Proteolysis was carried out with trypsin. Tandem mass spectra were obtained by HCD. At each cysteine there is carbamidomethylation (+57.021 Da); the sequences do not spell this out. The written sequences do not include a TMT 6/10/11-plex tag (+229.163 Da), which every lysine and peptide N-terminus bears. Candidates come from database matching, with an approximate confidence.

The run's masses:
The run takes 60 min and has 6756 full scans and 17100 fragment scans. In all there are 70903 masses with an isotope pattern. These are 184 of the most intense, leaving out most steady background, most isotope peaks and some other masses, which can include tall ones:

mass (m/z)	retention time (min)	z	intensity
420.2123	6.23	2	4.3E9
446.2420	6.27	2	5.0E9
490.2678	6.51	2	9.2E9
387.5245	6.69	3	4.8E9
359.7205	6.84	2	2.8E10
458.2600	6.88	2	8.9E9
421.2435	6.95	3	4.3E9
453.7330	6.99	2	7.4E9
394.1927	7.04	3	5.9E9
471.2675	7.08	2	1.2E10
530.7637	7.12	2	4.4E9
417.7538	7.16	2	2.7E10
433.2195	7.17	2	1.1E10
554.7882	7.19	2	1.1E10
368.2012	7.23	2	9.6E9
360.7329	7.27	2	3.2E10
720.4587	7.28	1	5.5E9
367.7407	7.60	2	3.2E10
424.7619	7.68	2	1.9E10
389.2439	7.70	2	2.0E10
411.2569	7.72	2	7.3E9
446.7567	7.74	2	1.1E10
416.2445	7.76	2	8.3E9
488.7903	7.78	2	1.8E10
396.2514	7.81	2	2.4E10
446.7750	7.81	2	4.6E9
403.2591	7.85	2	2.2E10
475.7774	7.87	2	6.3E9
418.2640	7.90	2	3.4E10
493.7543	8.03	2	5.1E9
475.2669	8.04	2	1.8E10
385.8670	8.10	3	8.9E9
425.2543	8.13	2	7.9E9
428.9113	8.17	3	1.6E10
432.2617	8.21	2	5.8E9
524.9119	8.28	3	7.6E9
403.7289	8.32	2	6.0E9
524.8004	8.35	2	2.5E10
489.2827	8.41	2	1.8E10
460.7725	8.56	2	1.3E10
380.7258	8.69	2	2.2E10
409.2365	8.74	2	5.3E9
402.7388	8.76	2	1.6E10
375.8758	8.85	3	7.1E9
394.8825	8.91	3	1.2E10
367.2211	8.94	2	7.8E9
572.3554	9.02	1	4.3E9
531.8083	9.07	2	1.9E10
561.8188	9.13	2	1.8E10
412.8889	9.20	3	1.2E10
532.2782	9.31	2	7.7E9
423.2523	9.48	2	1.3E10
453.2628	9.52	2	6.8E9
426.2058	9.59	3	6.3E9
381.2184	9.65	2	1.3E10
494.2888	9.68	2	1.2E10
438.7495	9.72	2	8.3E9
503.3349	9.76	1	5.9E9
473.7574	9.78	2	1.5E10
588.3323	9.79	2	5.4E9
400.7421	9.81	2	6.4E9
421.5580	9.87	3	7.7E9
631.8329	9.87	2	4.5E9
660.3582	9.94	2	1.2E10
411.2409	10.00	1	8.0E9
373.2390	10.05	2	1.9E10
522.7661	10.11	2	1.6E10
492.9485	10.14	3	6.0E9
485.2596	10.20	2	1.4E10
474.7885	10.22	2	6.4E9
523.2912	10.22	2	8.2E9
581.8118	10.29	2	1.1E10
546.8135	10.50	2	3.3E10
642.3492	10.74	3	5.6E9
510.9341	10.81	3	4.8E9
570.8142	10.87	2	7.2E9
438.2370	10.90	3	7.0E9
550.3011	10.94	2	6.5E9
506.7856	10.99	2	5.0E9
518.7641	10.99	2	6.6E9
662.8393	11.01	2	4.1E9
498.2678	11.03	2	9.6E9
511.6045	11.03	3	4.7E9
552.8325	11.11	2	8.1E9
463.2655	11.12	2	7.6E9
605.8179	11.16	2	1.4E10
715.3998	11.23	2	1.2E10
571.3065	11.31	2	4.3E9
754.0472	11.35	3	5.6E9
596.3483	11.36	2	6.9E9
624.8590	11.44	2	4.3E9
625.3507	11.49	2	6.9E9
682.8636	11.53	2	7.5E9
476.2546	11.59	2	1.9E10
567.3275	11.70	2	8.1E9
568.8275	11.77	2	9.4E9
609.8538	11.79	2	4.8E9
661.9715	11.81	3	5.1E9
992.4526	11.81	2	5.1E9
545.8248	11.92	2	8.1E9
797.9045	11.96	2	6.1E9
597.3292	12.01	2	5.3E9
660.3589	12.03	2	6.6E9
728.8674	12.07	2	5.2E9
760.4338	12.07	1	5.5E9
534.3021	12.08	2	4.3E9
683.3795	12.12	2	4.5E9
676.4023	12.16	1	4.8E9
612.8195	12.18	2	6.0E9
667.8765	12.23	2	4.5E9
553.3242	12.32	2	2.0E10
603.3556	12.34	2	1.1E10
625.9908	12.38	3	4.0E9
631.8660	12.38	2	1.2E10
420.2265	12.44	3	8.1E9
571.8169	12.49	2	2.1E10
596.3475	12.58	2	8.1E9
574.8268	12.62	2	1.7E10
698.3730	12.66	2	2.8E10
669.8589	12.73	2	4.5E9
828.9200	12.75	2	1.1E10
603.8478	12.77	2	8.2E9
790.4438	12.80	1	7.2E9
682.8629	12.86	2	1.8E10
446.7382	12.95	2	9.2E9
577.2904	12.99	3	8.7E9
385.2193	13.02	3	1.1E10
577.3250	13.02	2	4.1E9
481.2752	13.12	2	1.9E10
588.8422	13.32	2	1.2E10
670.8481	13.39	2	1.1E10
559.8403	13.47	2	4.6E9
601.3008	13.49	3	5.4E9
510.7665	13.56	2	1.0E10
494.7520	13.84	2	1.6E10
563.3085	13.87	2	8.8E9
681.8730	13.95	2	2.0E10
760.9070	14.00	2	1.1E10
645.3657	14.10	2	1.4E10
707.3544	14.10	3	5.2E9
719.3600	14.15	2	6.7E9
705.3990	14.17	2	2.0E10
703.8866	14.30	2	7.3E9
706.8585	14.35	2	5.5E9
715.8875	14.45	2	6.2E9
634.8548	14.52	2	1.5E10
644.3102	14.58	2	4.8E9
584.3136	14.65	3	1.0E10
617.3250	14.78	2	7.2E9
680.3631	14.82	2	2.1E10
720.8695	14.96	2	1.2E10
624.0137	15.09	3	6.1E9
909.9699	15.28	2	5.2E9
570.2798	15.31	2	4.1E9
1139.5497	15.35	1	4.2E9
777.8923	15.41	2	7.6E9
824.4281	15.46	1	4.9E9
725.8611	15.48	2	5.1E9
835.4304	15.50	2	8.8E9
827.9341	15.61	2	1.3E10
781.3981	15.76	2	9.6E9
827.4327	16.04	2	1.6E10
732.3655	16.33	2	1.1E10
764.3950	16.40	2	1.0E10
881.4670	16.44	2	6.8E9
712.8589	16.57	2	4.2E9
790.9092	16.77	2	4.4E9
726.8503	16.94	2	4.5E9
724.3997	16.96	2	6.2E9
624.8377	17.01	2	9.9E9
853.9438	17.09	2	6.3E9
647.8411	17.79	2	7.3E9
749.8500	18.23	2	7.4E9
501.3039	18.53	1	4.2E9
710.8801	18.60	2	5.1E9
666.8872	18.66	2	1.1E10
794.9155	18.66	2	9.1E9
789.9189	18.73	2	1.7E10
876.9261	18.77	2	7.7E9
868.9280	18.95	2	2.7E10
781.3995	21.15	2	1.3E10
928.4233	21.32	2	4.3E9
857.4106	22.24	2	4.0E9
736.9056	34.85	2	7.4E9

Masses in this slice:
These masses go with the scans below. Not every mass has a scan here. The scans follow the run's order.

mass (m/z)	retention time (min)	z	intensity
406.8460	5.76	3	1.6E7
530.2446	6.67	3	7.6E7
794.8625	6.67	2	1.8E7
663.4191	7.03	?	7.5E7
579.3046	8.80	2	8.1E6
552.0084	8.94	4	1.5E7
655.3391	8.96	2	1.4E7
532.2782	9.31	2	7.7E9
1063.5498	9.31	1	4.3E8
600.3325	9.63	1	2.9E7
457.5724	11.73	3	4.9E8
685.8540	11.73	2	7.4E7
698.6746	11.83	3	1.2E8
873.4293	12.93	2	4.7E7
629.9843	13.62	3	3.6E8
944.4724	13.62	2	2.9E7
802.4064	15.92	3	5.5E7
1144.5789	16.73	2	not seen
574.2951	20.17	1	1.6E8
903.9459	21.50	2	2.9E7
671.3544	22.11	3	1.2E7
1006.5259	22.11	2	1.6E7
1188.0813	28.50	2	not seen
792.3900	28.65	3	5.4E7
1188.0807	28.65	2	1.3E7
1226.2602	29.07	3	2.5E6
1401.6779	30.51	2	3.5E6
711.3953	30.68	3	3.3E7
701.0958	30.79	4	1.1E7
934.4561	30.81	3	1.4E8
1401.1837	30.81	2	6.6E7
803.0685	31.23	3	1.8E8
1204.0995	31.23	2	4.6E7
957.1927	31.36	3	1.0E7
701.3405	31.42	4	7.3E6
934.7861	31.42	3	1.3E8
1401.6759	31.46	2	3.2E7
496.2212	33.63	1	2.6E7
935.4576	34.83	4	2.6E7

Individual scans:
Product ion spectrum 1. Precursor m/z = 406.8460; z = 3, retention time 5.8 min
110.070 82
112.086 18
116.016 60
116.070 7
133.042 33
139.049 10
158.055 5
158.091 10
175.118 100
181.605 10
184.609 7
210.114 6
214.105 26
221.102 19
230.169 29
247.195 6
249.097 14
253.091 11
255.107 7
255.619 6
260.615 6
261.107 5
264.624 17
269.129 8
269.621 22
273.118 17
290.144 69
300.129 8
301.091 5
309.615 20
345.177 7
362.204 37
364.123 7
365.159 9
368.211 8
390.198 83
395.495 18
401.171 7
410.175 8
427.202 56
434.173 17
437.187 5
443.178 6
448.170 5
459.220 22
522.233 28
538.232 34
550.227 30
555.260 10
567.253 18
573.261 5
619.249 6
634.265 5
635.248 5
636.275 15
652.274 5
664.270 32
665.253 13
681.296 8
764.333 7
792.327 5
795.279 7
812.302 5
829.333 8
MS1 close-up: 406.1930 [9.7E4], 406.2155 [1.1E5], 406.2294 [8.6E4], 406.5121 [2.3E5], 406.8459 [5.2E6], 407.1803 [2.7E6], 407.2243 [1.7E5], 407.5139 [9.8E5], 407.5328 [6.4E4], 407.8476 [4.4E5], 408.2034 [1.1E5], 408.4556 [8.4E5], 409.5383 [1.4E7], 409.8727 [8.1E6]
Suggested sequence: CCNQHDR - high
Ions assigned: 175.12: y1, 290.14: y2, 427.20: y3, 214.11: y3++, 555.26: y4, 829.33: y6, 390.20: b1, 550.23: b2, 664.27: b3, 792.33: b4, 158.09: y1-NH3, 273.12: y2-NH3, 410.18: y3-NH3, 538.23: y4-NH3, 269.13: y4-H2O++, 269.62: y4-NH3++, 652.27: y5-NH3, 812.30: y6-NH3, 362.20: a1, 522.23: a2, 636.28: a3, 764.33: a4, 401.17: precursor-NH3+++, 253.09: int(HD), 110.07: immonium H, 112.09: immonium R-NH3, 133.04: immonium C(cam), 230.17: intact tag

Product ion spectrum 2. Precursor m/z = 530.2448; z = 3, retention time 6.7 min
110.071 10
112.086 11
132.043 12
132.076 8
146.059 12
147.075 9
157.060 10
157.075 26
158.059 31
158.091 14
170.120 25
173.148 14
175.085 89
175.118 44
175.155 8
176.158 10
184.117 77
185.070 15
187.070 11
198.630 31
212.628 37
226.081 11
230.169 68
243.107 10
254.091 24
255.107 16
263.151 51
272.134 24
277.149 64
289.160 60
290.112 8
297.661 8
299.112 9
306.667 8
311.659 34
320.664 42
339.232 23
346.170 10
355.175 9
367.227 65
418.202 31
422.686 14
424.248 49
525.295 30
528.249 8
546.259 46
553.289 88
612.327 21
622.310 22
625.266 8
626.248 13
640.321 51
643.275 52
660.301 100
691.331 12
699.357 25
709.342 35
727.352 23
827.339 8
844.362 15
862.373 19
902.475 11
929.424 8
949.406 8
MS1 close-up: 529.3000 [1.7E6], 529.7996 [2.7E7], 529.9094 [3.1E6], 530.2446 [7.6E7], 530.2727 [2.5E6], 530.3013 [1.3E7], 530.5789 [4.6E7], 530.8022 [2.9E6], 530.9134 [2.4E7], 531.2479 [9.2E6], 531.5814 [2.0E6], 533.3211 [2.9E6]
Suggested sequence: HGESSW[Oxidation]NQENR - fairly high
Ions assigned: 175.12: y1, 289.16: y2, 418.20: y3, 546.26: y4, 660.30: y5, 862.37: y6, 949.41: y7, 367.23: b1, 184.12: b1++, 424.25: b2, 212.63: b2++, 553.29: b3, 277.15: b3++, 640.32: b4, 320.66: b4++, 727.35: b5, 929.42: b6, 158.09: y1-NH3, 272.13: y2-NH3, 528.25: y4-H2O, 643.28: y5-NH3, 844.36: y6-H2O, 422.69: y6-H2O++, 622.31: b4-H2O, 311.66: b4-H2O++, 709.34: b5-H2O, 355.18: b5-H2O++, 339.23: a1, 525.30: a3, 612.33: a4, 699.36: a5, 187.07: int(GE), 243.11: int(NQ), 290.11: int(SW[Oxidation]), 110.07: immonium H, 112.09: immonium R-NH3, 230.17: intact tag

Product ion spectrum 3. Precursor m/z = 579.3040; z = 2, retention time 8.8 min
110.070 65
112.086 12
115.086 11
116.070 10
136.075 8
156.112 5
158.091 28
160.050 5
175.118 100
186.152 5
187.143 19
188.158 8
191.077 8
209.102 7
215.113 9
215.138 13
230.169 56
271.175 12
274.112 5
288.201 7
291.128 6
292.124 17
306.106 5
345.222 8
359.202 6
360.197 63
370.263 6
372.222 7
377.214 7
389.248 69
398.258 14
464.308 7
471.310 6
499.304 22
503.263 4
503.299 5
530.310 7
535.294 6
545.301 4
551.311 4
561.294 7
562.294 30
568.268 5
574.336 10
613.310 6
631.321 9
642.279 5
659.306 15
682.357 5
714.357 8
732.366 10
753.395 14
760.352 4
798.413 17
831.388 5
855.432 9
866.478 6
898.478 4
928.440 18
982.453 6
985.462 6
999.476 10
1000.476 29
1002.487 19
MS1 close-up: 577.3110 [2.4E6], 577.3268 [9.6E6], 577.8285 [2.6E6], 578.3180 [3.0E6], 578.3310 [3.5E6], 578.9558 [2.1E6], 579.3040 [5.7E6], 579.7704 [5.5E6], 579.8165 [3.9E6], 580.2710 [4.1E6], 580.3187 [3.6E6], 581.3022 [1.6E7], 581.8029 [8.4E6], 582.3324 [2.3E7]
Suggested sequence: PATPSDGAGR - high
Ions assigned: 175.12: y1, 360.20: y4, 659.31: y7, 760.35: y8, 831.39: y9, 398.26: b2, 499.30: b3, 798.41: b6, 855.43: b7, 158.09: y1-NH3, 215.11: y2-NH3, 642.28: y7-NH3, 370.26: a2, 471.31: a3, 112.09: immonium R-NH3, 230.17: intact tag

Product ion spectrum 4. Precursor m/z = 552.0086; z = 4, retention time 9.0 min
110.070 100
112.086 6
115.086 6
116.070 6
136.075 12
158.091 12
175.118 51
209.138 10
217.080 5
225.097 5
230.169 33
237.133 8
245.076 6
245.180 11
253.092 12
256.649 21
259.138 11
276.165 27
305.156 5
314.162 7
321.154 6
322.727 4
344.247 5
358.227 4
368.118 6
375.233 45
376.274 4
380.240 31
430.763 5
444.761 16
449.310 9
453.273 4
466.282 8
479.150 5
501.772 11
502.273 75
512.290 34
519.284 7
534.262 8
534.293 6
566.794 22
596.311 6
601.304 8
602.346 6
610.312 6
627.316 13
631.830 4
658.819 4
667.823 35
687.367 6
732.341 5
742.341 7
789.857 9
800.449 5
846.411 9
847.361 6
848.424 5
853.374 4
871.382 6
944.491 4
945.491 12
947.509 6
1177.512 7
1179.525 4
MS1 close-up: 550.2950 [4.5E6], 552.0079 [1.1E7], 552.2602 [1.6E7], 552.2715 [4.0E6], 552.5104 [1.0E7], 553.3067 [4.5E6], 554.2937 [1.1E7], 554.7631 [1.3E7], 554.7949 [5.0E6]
Suggested sequence: GKDEDESDEDDHVTR - high
Ions assigned: 175.12: y1, 276.17: y2, 375.23: y3, 512.29: y4, 256.65: y4++, 627.32: y5, 314.16: y5++, 742.34: y6, 871.38: y7, 322.73: b2++, 380.24: b3++, 444.76: b4++, 502.27: b5++, 566.79: b6++, 610.31: b7++, 667.82: b8++, 732.34: b9++, 789.86: b10++, 158.09: y1-NH3, 259.14: y2-NH3, 305.16: y5-H2O++, 853.37: y7-H2O, 601.30: b7-H2O++, 658.82: b8-H2O++, 209.14: int(HV-CO), 217.08: int(ES), 225.10: int(DH-CO), 237.13: int(HV), 245.08: int(DE), 253.09: int(DH), 368.12: int(DDH), 110.07: immonium H, 112.09: immonium R-NH3, 230.17: intact tag

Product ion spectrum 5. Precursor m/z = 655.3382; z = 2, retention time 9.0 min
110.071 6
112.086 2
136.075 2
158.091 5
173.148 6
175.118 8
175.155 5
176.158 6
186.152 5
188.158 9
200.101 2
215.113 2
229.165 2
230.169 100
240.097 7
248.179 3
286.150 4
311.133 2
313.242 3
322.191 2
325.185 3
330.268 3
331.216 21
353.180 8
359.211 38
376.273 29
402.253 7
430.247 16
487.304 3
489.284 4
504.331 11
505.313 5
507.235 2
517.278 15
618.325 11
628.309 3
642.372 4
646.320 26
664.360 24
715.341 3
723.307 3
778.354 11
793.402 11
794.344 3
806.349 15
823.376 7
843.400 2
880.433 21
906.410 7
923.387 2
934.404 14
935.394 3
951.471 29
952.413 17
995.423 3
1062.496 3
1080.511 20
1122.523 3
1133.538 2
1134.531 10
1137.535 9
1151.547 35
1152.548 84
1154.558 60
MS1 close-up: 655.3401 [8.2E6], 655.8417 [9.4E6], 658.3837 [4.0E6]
Suggested sequence: EASECQK - high
Ions assigned: 376.27: y1, 504.33: y2, 664.36: y3, 793.40: y4, 880.43: y5, 951.47: y6, 359.21: b1, 430.25: b2, 517.28: b3, 646.32: b4, 806.35: b5, 934.40: b6, 487.30: y2-NH3, 628.31: b4-H2O, 331.22: a1, 402.25: a2, 489.28: a3, 618.33: a4, 778.35: a5, 906.41: a6, 230.17: intact tag

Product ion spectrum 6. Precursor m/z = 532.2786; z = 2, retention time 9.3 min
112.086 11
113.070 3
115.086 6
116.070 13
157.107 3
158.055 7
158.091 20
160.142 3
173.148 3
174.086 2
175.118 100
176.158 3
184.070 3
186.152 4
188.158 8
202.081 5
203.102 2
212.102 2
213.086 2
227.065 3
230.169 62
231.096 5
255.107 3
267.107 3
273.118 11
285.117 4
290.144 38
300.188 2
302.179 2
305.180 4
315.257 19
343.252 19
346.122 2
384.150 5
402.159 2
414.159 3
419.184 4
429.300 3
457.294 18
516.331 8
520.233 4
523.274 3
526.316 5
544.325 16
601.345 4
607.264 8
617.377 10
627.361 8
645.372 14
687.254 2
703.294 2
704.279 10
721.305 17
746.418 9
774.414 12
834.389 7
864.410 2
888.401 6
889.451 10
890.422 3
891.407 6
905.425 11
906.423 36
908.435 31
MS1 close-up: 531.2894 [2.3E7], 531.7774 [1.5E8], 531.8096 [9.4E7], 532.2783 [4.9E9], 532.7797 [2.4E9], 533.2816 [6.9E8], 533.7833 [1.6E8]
Suggested sequence: INSTEDR - high
Ions assigned: 175.12: y1, 290.14: y2, 419.18: y3, 520.23: y4, 607.26: y5, 721.31: y6, 343.25: b1, 457.29: b2, 544.33: b3, 645.37: b4, 774.41: b5, 157.11: y1-H2O, 158.09: y1-NH3, 273.12: y2-NH3, 402.16: y3-NH3, 703.29: y6-H2O, 704.28: y6-NH3, 526.32: b3-H2O, 627.36: b4-H2O, 315.26: a1, 429.30: a2, 516.33: a3, 617.38: a4, 746.42: a5, 523.27: precursor-H2O++, 174.09: int(NS-CO), 184.07: int(NS-H2O), 202.08: int(NS), 203.10: int(TE-CO), 213.09: int(TE-H2O), 231.10: int(TE), 346.12: int(TED), 112.09: immonium R-NH3, 230.17: intact tag

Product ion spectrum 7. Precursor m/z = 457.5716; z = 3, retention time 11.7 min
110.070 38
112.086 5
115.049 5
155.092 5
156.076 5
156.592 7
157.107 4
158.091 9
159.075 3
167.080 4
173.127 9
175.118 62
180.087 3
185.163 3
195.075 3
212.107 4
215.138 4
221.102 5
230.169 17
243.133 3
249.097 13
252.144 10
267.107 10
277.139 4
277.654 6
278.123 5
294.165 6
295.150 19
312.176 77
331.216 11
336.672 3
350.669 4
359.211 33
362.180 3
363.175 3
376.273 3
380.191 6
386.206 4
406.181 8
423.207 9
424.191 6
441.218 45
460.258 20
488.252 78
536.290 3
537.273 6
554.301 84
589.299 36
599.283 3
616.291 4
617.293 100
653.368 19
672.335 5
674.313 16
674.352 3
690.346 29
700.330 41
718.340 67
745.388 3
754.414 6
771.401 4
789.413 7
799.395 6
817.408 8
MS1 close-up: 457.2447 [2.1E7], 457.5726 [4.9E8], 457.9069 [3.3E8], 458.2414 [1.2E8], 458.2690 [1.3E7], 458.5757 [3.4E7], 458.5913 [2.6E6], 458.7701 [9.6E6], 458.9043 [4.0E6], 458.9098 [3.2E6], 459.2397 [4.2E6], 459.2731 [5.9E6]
Suggested sequence: EEETVLEHR - high
Ions assigned: 175.12: y1, 312.18: y2, 156.59: y2++, 441.22: y3, 554.30: y4, 277.65: y4++, 653.37: y5, 754.41: y6, 252.14: y6+++, 359.21: b1, 488.25: b2, 617.29: b3, 718.34: b4, 817.41: b5, 157.11: y1-H2O, 158.09: y1-NH3, 294.17: y2-H2O, 295.15: y2-NH3, 423.21: y3-H2O, 424.19: y3-NH3, 212.11: y3-H2O++, 536.29: y4-H2O, 537.27: y4-NH3, 599.28: b3-H2O, 700.33: b4-H2O, 799.40: b5-H2O, 331.22: a1, 460.26: a2, 589.30: a3, 690.35: a4, 789.41: a5, 215.14: int(LE-CO), 243.13: int(LE), 249.10: int(EH-H2O), 267.11: int(EH), 362.18: int(LEH-H2O), 380.19: int(LEH), 110.07: immonium H, 112.09: immonium R-NH3, 230.17: intact tag

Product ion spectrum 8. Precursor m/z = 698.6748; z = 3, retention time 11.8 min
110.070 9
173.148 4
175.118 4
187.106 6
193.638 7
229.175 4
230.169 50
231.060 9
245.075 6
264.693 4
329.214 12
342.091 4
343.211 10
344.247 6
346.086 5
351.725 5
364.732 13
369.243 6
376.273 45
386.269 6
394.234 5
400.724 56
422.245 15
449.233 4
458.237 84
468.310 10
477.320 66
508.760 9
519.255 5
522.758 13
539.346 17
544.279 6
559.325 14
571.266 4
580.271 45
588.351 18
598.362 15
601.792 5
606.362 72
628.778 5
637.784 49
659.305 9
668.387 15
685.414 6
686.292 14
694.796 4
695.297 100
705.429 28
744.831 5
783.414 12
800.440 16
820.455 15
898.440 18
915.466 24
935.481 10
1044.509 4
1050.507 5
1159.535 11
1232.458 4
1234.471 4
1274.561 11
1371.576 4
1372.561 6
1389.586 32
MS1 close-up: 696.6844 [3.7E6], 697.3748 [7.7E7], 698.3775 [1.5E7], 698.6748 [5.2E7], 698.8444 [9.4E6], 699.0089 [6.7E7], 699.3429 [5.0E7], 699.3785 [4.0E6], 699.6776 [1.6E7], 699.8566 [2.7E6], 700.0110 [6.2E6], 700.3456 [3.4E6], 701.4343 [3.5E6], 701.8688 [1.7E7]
Suggested sequence: RVAEDDEDDDVETK - high
Ions assigned: 376.27: y1, 477.32: y2, 606.36: y3, 705.43: y4, 820.46: y5, 935.48: y6, 1050.51: y7, 386.27: b1, 193.64: b1++, 685.41: b4, 343.21: b4++, 800.44: b5, 400.72: b5++, 915.47: b6, 458.24: b6++, 1044.51: b7, 522.76: b7++, 1159.54: b8, 580.27: b8++, 1274.56: b9, 637.78: b9++, 1389.59: b10, 695.30: b10++, 744.83: b11++, 588.35: y3-H2O, 468.31: b2-NH3, 539.35: b3-NH3, 668.39: b4-NH3, 783.41: b5-NH3, 898.44: b6-NH3, 449.23: b6-H2O++, 571.27: b8-H2O++, 628.78: b9-H2O++, 1371.58: b10-H2O, 1372.56: b10-NH3, 686.29: b10-H2O++, 231.06: int(DD), 245.08: int(ED), 346.09: int(DDD), 230.17: intact tag

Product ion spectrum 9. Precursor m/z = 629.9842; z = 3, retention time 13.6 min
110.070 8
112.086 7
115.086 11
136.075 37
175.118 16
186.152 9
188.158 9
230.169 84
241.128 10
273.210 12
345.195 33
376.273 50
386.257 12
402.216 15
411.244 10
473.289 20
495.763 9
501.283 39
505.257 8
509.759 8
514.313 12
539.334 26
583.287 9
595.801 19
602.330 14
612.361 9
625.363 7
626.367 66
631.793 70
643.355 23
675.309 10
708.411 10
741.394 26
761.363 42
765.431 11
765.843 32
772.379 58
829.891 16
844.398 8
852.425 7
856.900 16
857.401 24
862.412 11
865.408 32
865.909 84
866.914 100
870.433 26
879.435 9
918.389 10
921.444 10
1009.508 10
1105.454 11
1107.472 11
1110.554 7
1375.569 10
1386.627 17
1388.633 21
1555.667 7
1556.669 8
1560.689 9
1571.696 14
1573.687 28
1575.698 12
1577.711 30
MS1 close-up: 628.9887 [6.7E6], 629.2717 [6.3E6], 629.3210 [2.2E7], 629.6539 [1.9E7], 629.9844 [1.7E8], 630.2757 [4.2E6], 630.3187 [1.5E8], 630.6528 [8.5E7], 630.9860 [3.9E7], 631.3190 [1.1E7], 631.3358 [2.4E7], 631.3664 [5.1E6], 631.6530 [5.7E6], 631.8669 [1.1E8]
Suggested sequence: DGVEMTREDSYK - high
Ions assigned: 376.27: y1, 539.33: y2, 626.37: y3, 741.39: y4, 870.43: y5, 772.38: y11++, 345.20: b1, 402.22: b2, 501.28: b3, 761.36: b5, 862.41: b6, 509.76: b7++, 631.79: b9++, 675.31: b10++, 852.43: y5-H2O, 1009.51: y6-NH3, 505.26: y6-NH3++, 1110.55: y7-NH3, 844.40: b6-H2O, 473.29: a3, 112.09: immonium R-NH3, 136.08: immonium Y, 230.17: intact tag

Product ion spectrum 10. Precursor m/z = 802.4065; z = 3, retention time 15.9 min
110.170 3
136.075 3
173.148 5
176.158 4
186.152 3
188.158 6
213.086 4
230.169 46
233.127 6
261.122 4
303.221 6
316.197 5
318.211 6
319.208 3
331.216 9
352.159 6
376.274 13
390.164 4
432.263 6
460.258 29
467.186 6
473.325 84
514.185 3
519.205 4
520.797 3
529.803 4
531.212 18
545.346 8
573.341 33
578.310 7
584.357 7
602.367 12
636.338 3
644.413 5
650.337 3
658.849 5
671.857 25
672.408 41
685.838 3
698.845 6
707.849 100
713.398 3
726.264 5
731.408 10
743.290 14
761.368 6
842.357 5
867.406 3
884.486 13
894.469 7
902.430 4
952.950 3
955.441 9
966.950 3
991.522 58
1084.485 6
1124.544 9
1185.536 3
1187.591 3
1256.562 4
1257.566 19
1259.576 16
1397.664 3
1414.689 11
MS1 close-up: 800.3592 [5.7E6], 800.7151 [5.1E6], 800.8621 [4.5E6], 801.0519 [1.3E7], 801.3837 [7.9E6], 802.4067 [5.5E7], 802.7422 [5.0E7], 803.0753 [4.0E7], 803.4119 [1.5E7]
Suggested sequence: TEIVPDRDGSDPYEEPK - high
Ions assigned: 376.27: y1, 473.33: y2, 602.37: y3, 731.41: y4, 894.47: y5, 991.52: y6, 761.37: y11++, 867.41: y13++, 331.22: b1, 460.26: b2, 573.34: b3, 672.41: b4, 884.49: b6, 520.80: b7++, 578.31: b8++, 650.34: b10++, 1414.69: b11, 707.85: b11++, 902.43: b14++, 966.95: b15++, 584.36: y3-H2O, 713.40: y4-H2O, 1397.66: b11-NH3, 698.85: b11-H2O++, 303.22: a1, 432.26: a2, 545.35: a3, 644.41: a4, 213.09: int(PD), 233.13: int(PY-CO), 261.12: int(PY), 390.16: int(PYE), 519.21: int(PYEE), 136.08: immonium Y, 230.17: intact tag

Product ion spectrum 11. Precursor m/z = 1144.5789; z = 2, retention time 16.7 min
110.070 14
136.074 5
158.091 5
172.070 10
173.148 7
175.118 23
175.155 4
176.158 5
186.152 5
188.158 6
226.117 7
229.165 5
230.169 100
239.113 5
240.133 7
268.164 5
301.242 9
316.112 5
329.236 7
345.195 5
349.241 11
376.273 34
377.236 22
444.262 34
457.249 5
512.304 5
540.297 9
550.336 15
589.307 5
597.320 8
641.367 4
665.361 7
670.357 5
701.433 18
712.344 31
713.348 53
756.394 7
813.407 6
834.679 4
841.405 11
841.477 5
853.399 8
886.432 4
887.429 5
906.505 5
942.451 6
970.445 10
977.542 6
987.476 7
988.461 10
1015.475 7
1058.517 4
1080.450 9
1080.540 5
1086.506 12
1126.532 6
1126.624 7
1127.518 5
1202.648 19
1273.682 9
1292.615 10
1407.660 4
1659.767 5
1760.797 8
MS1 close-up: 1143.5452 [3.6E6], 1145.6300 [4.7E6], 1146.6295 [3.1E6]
Suggested sequence: VDPESEEAPQALQDSSK - high
Ions assigned: 376.27: y1, 550.34: y3, 665.36: y4, 906.51: y6, 977.54: y7, 1202.65: y9, 1273.68: y10, 329.24: b1, 444.26: b2, 670.36: b4, 886.43: b6, 1015.48: b7, 1086.51: b8, 301.24: a1, 987.48: a7, 1058.52: a8, 230.17: intact tag, 887.43: b6 isotope

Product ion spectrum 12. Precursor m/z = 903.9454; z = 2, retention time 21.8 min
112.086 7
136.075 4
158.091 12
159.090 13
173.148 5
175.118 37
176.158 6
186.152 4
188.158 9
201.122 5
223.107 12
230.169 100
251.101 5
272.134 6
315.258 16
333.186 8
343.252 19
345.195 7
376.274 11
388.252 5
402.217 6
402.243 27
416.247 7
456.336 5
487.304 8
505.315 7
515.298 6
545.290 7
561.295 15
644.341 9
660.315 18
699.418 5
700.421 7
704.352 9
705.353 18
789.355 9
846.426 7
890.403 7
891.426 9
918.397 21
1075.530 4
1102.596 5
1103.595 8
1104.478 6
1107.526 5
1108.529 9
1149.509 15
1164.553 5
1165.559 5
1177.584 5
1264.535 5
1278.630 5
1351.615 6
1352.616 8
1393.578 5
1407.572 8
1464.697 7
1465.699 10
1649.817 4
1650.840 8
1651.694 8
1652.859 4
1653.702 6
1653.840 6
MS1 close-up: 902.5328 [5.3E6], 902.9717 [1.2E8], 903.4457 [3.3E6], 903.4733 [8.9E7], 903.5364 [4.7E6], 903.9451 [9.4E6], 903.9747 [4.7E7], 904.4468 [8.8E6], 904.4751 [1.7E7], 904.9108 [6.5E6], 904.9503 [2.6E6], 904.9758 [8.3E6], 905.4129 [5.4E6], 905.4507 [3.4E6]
Suggested sequence: DGIEPMWEDEK - medium
Ions assigned: 376.27: y1, 505.32: y2, 345.20: b1, 402.22: b2, 515.30: b3, 644.34: b4, 487.30: a3, 159.09: immonium W, 230.17: intact tag

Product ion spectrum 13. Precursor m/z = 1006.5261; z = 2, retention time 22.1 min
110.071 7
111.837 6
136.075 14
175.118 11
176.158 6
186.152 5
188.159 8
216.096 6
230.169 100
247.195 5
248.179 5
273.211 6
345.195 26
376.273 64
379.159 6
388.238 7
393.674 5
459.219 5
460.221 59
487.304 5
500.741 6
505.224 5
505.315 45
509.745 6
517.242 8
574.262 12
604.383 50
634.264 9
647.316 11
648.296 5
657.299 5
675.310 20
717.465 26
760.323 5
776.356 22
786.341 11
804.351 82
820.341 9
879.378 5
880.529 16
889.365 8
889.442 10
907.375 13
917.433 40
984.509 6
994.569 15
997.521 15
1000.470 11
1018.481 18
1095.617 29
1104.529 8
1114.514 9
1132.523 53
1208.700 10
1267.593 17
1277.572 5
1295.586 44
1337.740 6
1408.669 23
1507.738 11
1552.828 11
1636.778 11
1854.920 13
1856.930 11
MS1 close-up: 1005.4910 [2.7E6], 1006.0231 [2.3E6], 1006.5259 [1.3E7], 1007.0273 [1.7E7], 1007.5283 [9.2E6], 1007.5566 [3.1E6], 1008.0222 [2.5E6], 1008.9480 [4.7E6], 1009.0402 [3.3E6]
Suggested sequence: DDGGTEITNYIVEK - high
Ions assigned: 376.27: y1, 505.32: y2, 604.38: y3, 717.47: y4, 880.53: y5, 994.57: y6, 1095.62: y7, 1208.70: y8, 1337.74: y9, 1552.83: y12, 345.20: b1, 460.22: b2, 517.24: b3, 574.26: b4, 675.31: b5, 804.35: b6, 917.43: b7, 1018.48: b8, 1132.52: b9, 1295.59: b10, 1408.67: b11, 1507.74: b12, 1636.78: b13, 487.30: y2-H2O, 657.30: b5-H2O, 786.34: b6-H2O, 1000.47: b8-H2O, 1114.51: b9-H2O, 1277.57: b10-H2O, 647.32: a5, 776.36: a6, 889.44: a7, 1104.53: a9, 1267.59: a10, 997.52: precursor-H2O++, 216.10: int(TN), 379.16: int(TNY), 136.08: immonium Y, 230.17: intact tag

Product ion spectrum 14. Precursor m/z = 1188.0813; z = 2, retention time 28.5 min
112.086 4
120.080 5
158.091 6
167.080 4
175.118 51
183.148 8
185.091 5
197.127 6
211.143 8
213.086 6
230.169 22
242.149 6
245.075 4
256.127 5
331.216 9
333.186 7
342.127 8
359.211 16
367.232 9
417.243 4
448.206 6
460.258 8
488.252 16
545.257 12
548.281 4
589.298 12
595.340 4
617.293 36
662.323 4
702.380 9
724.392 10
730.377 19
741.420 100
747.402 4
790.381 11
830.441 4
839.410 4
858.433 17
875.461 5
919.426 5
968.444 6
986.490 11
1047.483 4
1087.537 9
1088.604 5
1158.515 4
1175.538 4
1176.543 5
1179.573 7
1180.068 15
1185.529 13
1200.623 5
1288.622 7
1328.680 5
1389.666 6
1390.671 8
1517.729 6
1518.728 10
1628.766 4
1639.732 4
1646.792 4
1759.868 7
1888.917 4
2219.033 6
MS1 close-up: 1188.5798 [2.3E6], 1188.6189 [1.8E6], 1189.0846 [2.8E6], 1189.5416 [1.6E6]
Suggested sequence: EEELQQTLQQEQNMLER - high
Ions assigned: 175.12: y1, 417.24: y3, 548.28: y4, 662.32: y5, 790.38: y6, 919.43: y7, 1047.48: y8, 1175.54: y9, 1288.62: y10, 1389.67: y11, 1517.73: y12, 359.21: b1, 488.25: b2, 617.29: b3, 730.38: b4, 858.43: b5, 986.49: b6, 1087.54: b7, 1200.62: b8, 1328.68: b9, 158.09: y1-NH3, 1158.52: y9-NH3, 1628.77: y13-NH3, 331.22: a1, 460.26: a2, 589.30: a3, 702.38: a4, 830.44: a5, 1179.57: precursor-NH3++, 242.15: int(LQ), 112.09: immonium R-NH3, 230.17: intact tag, 1176.54: y9 isotope, 1180.07: precursor-NH3++ isotope, 1390.67: y11 isotope, 1518.73: y12 isotope

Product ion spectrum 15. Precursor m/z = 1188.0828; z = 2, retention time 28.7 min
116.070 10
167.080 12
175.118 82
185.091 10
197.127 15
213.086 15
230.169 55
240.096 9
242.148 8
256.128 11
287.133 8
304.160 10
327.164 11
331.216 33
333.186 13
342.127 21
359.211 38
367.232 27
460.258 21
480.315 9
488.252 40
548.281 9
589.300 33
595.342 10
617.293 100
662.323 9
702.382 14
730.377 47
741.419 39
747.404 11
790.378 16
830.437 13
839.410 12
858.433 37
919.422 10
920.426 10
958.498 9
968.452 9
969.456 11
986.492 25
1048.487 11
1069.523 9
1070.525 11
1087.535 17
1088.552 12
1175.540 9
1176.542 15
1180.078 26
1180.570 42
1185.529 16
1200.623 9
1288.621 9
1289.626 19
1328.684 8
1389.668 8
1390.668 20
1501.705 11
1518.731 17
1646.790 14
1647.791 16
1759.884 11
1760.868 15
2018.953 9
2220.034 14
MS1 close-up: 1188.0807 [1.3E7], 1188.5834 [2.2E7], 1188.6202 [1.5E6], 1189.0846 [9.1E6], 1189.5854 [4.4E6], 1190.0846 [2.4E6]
The same precursor as scan 14 and at about the same time. The peaks in common include scan 14's y1, y4, y5, y6, y7, y9, y10 and y11.
Suggested sequence: EEELQQTLQQEQNMLER - high
Ions assigned: 175.12: y1, 304.16: y2, 548.28: y4, 662.32: y5, 790.38: y6, 919.42: y7, 1175.54: y9, 1288.62: y10, 1389.67: y11, 359.21: b1, 488.25: b2, 617.29: b3, 730.38: b4, 858.43: b5, 986.49: b6, 1087.54: b7, 1200.62: b8, 1328.68: b9, 287.13: y2-NH3, 1069.52: b7-H2O, 331.22: a1, 460.26: a2, 589.30: a3, 702.38: a4, 830.44: a5, 958.50: a6, 242.15: int(LQ), 230.17: intact tag, 920.43: y7 isotope, 1070.53: b7-H2O isotope

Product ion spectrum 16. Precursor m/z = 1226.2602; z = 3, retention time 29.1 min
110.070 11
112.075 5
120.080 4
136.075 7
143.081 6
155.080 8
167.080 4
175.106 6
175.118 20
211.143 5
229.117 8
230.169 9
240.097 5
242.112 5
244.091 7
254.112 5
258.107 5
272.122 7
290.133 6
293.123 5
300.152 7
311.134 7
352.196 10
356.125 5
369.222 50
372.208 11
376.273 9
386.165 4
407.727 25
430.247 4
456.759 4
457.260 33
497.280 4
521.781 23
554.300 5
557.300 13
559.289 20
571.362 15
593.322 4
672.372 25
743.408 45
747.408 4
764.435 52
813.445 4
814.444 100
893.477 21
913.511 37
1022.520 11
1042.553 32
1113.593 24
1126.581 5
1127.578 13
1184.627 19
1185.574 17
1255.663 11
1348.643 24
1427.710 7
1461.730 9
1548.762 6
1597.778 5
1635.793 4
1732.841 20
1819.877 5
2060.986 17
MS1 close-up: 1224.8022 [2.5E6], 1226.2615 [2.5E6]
Suggested sequence: EAELAAVEAAAGDSTPGSSPSSLYYEEPLGQPPR as its M+1 isotope - high
Ions assigned: 175.12: y1, 369.22: y3, 497.28: y4, 554.30: y5, 764.44: y7, 893.48: y8, 1022.52: y9, 1185.57: y10, 1348.64: y11, 1461.73: y12, 1548.76: y13, 1635.79: y14, 1732.84: y15, 1819.88: y16, 2060.99: y19, 430.25: b2, 559.29: b3, 672.37: b4, 743.41: b5, 814.44: b6, 913.51: b7, 1042.55: b8, 1113.59: b9, 1184.63: b10, 1255.66: b11, 1427.71: b13, 352.20: y3-NH3, 747.41: y7-NH3, 1597.78: b15-H2O, 143.08: int(AA), 155.08: int(PG), 211.14: int(PL), 229.12: int(VE), 242.11: int(PGS), 244.09: int(AGD), 254.11: int(EAA-H2O), 272.12: int(EAA), 300.15: int(AVE), 136.08: immonium Y, 230.17: intact tag

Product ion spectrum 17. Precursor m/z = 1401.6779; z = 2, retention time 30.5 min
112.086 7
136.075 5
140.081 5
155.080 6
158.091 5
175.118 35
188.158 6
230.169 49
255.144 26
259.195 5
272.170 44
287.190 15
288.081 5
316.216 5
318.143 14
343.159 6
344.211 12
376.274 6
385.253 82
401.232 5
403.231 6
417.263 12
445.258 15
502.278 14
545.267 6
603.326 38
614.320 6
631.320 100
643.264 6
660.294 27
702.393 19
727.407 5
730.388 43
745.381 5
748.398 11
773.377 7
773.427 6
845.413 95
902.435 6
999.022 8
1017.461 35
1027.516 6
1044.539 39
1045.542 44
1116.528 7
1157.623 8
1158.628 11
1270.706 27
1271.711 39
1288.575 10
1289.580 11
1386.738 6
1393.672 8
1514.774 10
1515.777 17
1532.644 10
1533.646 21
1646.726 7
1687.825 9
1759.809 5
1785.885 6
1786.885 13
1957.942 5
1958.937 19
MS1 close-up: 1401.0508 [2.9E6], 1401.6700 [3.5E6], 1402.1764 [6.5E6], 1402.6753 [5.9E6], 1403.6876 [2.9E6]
Suggested sequence: GGTGEVN[Deamidated]GDVGDEDLLPGYLNDIPR - high
Ions assigned: 175.12: y1, 272.17: y2, 385.25: y3, 614.32: y5, 727.41: y6, 1044.54: y9, 1157.62: y10, 1270.71: y11, 1514.77: y13, 1785.89: y16, 1957.94: y18, 287.19: b1, 344.21: b2, 445.26: b3, 502.28: b4, 631.32: b5, 730.39: b6, 845.41: b7, 902.44: b8, 1017.46: b9, 1116.53: b10, 1288.58: b12, 1532.64: b14, 158.09: y1-NH3, 255.14: y2-NH3, 1027.52: y9-NH3, 259.20: a1, 316.22: a2, 417.26: a3, 603.33: a5, 702.39: a6, 155.08: int(PG), 288.08: int(N[Deamidated]GD), 318.14: int(PGY), 343.16: int(LND), 545.27: int(PGYLN), 660.29: int(PGYLND), 112.09: immonium R-NH3, 136.08: immonium Y, 230.17: intact tag, 1045.54: y9 isotope, 1158.63: y10 isotope, 1271.71: y11 isotope, 1289.58: b12 isotope, 1515.78: y13 isotope

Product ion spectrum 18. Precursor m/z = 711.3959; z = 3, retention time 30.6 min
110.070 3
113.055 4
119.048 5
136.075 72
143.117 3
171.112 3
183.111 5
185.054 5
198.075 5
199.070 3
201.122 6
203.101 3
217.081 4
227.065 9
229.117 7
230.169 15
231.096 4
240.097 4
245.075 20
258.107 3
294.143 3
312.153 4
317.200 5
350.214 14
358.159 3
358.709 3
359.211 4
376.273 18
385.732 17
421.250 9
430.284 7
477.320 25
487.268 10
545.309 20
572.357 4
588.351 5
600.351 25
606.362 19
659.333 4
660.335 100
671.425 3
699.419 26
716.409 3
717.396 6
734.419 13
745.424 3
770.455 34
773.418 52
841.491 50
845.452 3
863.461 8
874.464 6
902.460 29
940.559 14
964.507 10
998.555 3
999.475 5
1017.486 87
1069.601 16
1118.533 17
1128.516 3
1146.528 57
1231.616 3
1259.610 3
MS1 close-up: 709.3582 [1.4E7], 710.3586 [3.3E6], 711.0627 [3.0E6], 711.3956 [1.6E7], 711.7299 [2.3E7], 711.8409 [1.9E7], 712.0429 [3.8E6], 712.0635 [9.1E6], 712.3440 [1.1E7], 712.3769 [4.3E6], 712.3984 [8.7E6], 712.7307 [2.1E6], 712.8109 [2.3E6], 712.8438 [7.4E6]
Suggested sequence: EQLVAAVEVTEQETK - low; else EQIVAAVEVTEQETK - low
These differ only by I and L, which have the same mass.
Ions assigned (best match): 376.27: y1, 477.32: y2, 606.36: y3, 734.42: y4, 863.46: y5, 964.51: y6, 359.21: b1, 487.27: b2, 600.35: b3, 699.42: b4, 770.46: b5, 841.49: b6, 940.56: b7, 1069.60: b8, 588.35: y3-H2O, 716.41: y4-H2O, 358.71: y4-H2O++, 845.45: y5-H2O, 572.36: a3, 671.43: a4, 230.17: intact tag

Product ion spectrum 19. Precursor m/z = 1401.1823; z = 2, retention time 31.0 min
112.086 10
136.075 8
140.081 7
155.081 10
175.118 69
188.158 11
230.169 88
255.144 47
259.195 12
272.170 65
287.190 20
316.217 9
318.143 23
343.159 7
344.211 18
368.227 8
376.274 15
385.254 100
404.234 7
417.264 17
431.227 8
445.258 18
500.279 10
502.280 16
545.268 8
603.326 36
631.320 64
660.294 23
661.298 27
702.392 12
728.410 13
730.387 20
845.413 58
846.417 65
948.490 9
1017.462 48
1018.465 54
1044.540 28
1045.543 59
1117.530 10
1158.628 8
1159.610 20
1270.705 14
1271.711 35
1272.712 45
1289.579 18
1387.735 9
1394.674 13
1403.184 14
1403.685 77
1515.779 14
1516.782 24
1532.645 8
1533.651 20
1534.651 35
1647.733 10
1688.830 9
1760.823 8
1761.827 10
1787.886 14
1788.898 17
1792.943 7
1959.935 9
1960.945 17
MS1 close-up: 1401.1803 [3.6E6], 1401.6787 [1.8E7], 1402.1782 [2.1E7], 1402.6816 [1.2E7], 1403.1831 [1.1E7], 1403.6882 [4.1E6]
Relative to scan 17, the neutral mass is about 0.99 Da lighter. Recurring here: that scan's b4, b5, b6, y1, y2, y3, y9 and y11.
Suggested sequence: GGTGEVNGDVGDEDLLPGYLNDIPR - high
Ions assigned: 175.12: y1, 272.17: y2, 385.25: y3, 500.28: y4, 1044.54: y9, 1270.71: y11, 287.19: b1, 344.21: b2, 445.26: b3, 502.28: b4, 631.32: b5, 730.39: b6, 255.14: y2-NH3, 368.23: y3-NH3, 259.20: a1, 316.22: a2, 417.26: a3, 603.33: a5, 702.39: a6, 318.14: int(PGY), 343.16: int(EVN), 431.23: int(LPGY), 545.27: int(PGYLN), 660.29: int(PGYLND), 112.09: immonium R-NH3, 136.08: immonium Y, 230.17: intact tag

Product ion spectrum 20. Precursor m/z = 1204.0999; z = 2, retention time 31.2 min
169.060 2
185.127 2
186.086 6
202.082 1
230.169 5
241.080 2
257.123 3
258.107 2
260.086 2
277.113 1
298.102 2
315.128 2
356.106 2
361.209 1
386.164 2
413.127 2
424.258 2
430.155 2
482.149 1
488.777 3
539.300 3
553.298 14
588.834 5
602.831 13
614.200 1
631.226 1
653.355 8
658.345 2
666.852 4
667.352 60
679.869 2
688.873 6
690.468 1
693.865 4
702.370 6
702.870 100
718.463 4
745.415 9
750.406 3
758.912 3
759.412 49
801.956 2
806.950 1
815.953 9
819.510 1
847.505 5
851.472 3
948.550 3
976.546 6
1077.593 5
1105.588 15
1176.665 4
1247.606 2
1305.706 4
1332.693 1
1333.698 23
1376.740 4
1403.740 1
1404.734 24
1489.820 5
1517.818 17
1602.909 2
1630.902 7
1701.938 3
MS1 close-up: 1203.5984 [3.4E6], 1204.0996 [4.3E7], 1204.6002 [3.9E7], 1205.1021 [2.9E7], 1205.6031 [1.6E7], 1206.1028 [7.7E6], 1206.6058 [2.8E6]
Suggested sequence: MKEEEVEALLAGQEDSNG - high
Ions assigned: 277.11: y3, 361.21: b1, 718.46: b2, 847.51: b3, 976.55: b4, 1105.59: b5, 1333.70: b7, 1404.73: b8, 1517.82: b9, 759.41: b9++, 1630.90: b10, 815.95: b10++, 1701.94: b11, 851.47: b11++, 260.09: y3-NH3, 631.23: y6-H2O, 750.41: b9-H2O++, 806.95: b10-H2O++, 690.47: a2, 819.51: a3, 948.55: a4, 1077.59: a5, 1305.71: a7, 1376.74: a8, 1489.82: a9, 1602.91: a10, 257.12: int(AGQ), 315.13: int(GQE), 386.16: int(AGQE), 430.16: int(GQED), 230.17: intact tag

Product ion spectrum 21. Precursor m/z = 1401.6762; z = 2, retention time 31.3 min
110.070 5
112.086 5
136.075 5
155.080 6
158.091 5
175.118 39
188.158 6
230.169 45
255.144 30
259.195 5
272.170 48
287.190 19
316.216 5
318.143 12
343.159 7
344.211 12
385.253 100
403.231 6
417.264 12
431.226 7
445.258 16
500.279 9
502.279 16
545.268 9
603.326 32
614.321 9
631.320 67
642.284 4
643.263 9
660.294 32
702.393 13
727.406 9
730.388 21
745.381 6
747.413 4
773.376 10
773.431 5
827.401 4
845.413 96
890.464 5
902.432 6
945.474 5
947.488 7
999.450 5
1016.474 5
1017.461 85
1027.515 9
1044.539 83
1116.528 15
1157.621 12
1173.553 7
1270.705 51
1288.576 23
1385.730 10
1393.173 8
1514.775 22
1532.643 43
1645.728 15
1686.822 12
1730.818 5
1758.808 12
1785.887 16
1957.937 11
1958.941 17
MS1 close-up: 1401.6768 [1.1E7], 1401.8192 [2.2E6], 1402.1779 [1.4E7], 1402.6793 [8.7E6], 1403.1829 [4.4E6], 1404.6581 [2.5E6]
The same precursor as scan 17. Recurring here: that scan's y5, y6, y9, y10, y11, y13, y16 and y18.
Suggested sequence: GGTGEVN[Deamidated]GDVGDEDLLPGYLNDIPR - high
Ions assigned: 175.12: y1, 272.17: y2, 385.25: y3, 500.28: y4, 614.32: y5, 727.41: y6, 890.46: y7, 947.49: y8, 1044.54: y9, 1157.62: y10, 1270.71: y11, 1385.73: y12, 1514.78: y13, 1686.82: y15, 1785.89: y16, 1957.94: y18, 287.19: b1, 344.21: b2, 445.26: b3, 502.28: b4, 631.32: b5, 730.39: b6, 845.41: b7, 902.43: b8, 1017.46: b9, 1116.53: b10, 1173.55: b11, 1288.58: b12, 1532.64: b14, 1645.73: b15, 1758.81: b16, 158.09: y1-NH3, 255.14: y2-NH3, 1027.52: y9-NH3, 827.40: b7-H2O, 999.45: b9-H2O, 259.20: a1, 316.22: a2, 417.26: a3, 603.33: a5, 702.39: a6, 1730.82: a16, 1393.17: precursor-NH3++, 155.08: int(PG), 318.14: int(PGY), 343.16: int(LND), 431.23: int(LPGY), 545.27: int(PGYLN), 660.29: int(PGYLND), 112.09: immonium R-NH3, 136.08: immonium Y, 230.17: intact tag, 1958.94: y18 isotope

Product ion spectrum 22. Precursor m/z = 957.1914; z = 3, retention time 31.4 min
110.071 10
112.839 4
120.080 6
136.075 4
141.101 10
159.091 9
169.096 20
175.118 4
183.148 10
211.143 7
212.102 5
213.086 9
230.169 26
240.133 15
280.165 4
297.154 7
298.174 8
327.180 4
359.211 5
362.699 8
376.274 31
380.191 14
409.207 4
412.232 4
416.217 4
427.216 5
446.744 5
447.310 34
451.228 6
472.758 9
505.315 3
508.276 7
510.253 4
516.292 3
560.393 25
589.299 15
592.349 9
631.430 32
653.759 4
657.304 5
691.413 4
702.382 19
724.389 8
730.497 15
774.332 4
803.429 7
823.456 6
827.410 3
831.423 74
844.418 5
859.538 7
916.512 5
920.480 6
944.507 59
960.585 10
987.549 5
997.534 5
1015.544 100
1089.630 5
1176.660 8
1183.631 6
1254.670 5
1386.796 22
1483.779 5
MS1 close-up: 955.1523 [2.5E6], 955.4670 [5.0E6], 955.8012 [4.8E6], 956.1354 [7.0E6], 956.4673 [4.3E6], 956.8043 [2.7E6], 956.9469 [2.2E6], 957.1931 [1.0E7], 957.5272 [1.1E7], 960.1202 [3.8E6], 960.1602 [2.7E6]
Suggested sequence: ETELELAPAAGTAPLSETEVALAK - high
Ions assigned: 376.27: y1, 447.31: y2, 560.39: y3, 631.43: y4, 730.50: y5, 859.54: y6, 960.59: y7, 1089.63: y8, 1176.66: y9, 1386.80: y11, 359.21: b1, 589.30: b3, 702.38: b4, 831.42: b5, 944.51: b6, 1015.54: b7, 1183.63: b9, 1254.67: b10, 1483.78: b13, 997.53: b7-H2O, 803.43: a5, 916.51: a6, 987.55: a7, 141.10: int(AP-CO), 169.10: int(AP), 183.15: int(PL-CO), 211.14: int(PL), 240.13: int(APA), 280.17: int(PLS-H2O), 297.15: int(PAAG), 298.17: int(PLS), 427.22: int(PLSE), 657.30: int(PLSETE), 230.17: intact tag

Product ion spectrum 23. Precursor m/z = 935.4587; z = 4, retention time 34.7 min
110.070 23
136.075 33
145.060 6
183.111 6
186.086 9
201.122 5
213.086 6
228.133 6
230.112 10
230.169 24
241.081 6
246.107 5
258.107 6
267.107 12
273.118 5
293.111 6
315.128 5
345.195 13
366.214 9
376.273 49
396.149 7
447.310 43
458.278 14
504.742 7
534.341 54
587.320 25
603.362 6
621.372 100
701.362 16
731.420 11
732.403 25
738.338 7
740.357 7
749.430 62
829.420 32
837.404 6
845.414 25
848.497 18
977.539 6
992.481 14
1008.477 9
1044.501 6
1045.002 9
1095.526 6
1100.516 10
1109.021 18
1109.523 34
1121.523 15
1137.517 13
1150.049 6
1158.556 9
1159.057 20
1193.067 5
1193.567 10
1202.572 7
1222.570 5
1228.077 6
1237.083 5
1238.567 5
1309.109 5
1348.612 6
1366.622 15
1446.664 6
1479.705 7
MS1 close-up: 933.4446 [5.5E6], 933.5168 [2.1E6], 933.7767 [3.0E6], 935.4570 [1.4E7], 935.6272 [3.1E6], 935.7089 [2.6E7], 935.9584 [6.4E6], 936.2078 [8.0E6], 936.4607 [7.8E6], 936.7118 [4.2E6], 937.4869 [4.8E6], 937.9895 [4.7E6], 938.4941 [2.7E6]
Suggested sequence: unassigned

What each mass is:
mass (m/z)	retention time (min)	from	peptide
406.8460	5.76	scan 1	CCNQHDR
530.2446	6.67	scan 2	HGESSW[Oxidation]NQENR
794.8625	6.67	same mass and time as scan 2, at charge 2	HGESSW[Oxidation]NQENR
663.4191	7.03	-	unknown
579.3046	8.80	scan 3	PATPSDGAGR
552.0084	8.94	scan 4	GKDEDESDEDDHVTR
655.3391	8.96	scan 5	EASECQK
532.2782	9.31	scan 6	INSTEDR
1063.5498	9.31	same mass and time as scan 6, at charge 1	INSTEDR
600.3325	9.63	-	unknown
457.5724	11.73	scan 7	EEETVLEHR
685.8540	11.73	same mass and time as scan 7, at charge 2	EEETVLEHR
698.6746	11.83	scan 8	RVAEDDEDDDVETK
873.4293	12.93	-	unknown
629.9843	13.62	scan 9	DGVEMTREDSYK
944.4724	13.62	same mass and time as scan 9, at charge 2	DGVEMTREDSYK
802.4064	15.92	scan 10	TEIVPDRDGSDPYEEPK
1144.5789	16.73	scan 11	VDPESEEAPQALQDSSK
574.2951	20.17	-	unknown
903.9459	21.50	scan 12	DGIEPMWEDEK (uncertain)
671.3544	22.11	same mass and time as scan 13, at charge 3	DDGGTEITNYIVEK
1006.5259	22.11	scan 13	DDGGTEITNYIVEK
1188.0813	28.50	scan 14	EEELQQTLQQEQNMLER
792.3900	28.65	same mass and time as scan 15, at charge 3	EEELQQTLQQEQNMLER
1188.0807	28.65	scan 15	EEELQQTLQQEQNMLER
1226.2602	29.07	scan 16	EAELAAVEAAAGDSTPGSSPSSLYYEEPLGQPPR as its M+1 isotope
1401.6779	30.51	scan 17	GGTGEVN[Deamidated]GDVGDEDLLPGYLNDIPR
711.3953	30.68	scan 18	EQLVAAVEVTEQETK (I or L uncertain)
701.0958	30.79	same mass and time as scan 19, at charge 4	GGTGEVNGDVGDEDLLPGYLNDIPR
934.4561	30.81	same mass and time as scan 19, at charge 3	GGTGEVNGDVGDEDLLPGYLNDIPR
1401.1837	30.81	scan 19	GGTGEVNGDVGDEDLLPGYLNDIPR
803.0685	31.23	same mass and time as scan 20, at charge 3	MKEEEVEALLAGQEDSNG
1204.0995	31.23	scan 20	MKEEEVEALLAGQEDSNG
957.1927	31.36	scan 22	ETELELAPAAGTAPLSETEVALAK
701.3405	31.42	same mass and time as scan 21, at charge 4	GGTGEVN[Deamidated]GDVGDEDLLPGYLNDIPR
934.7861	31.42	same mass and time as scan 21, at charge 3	GGTGEVN[Deamidated]GDVGDEDLLPGYLNDIPR
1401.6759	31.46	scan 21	GGTGEVN[Deamidated]GDVGDEDLLPGYLNDIPR
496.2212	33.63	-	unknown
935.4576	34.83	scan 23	unknown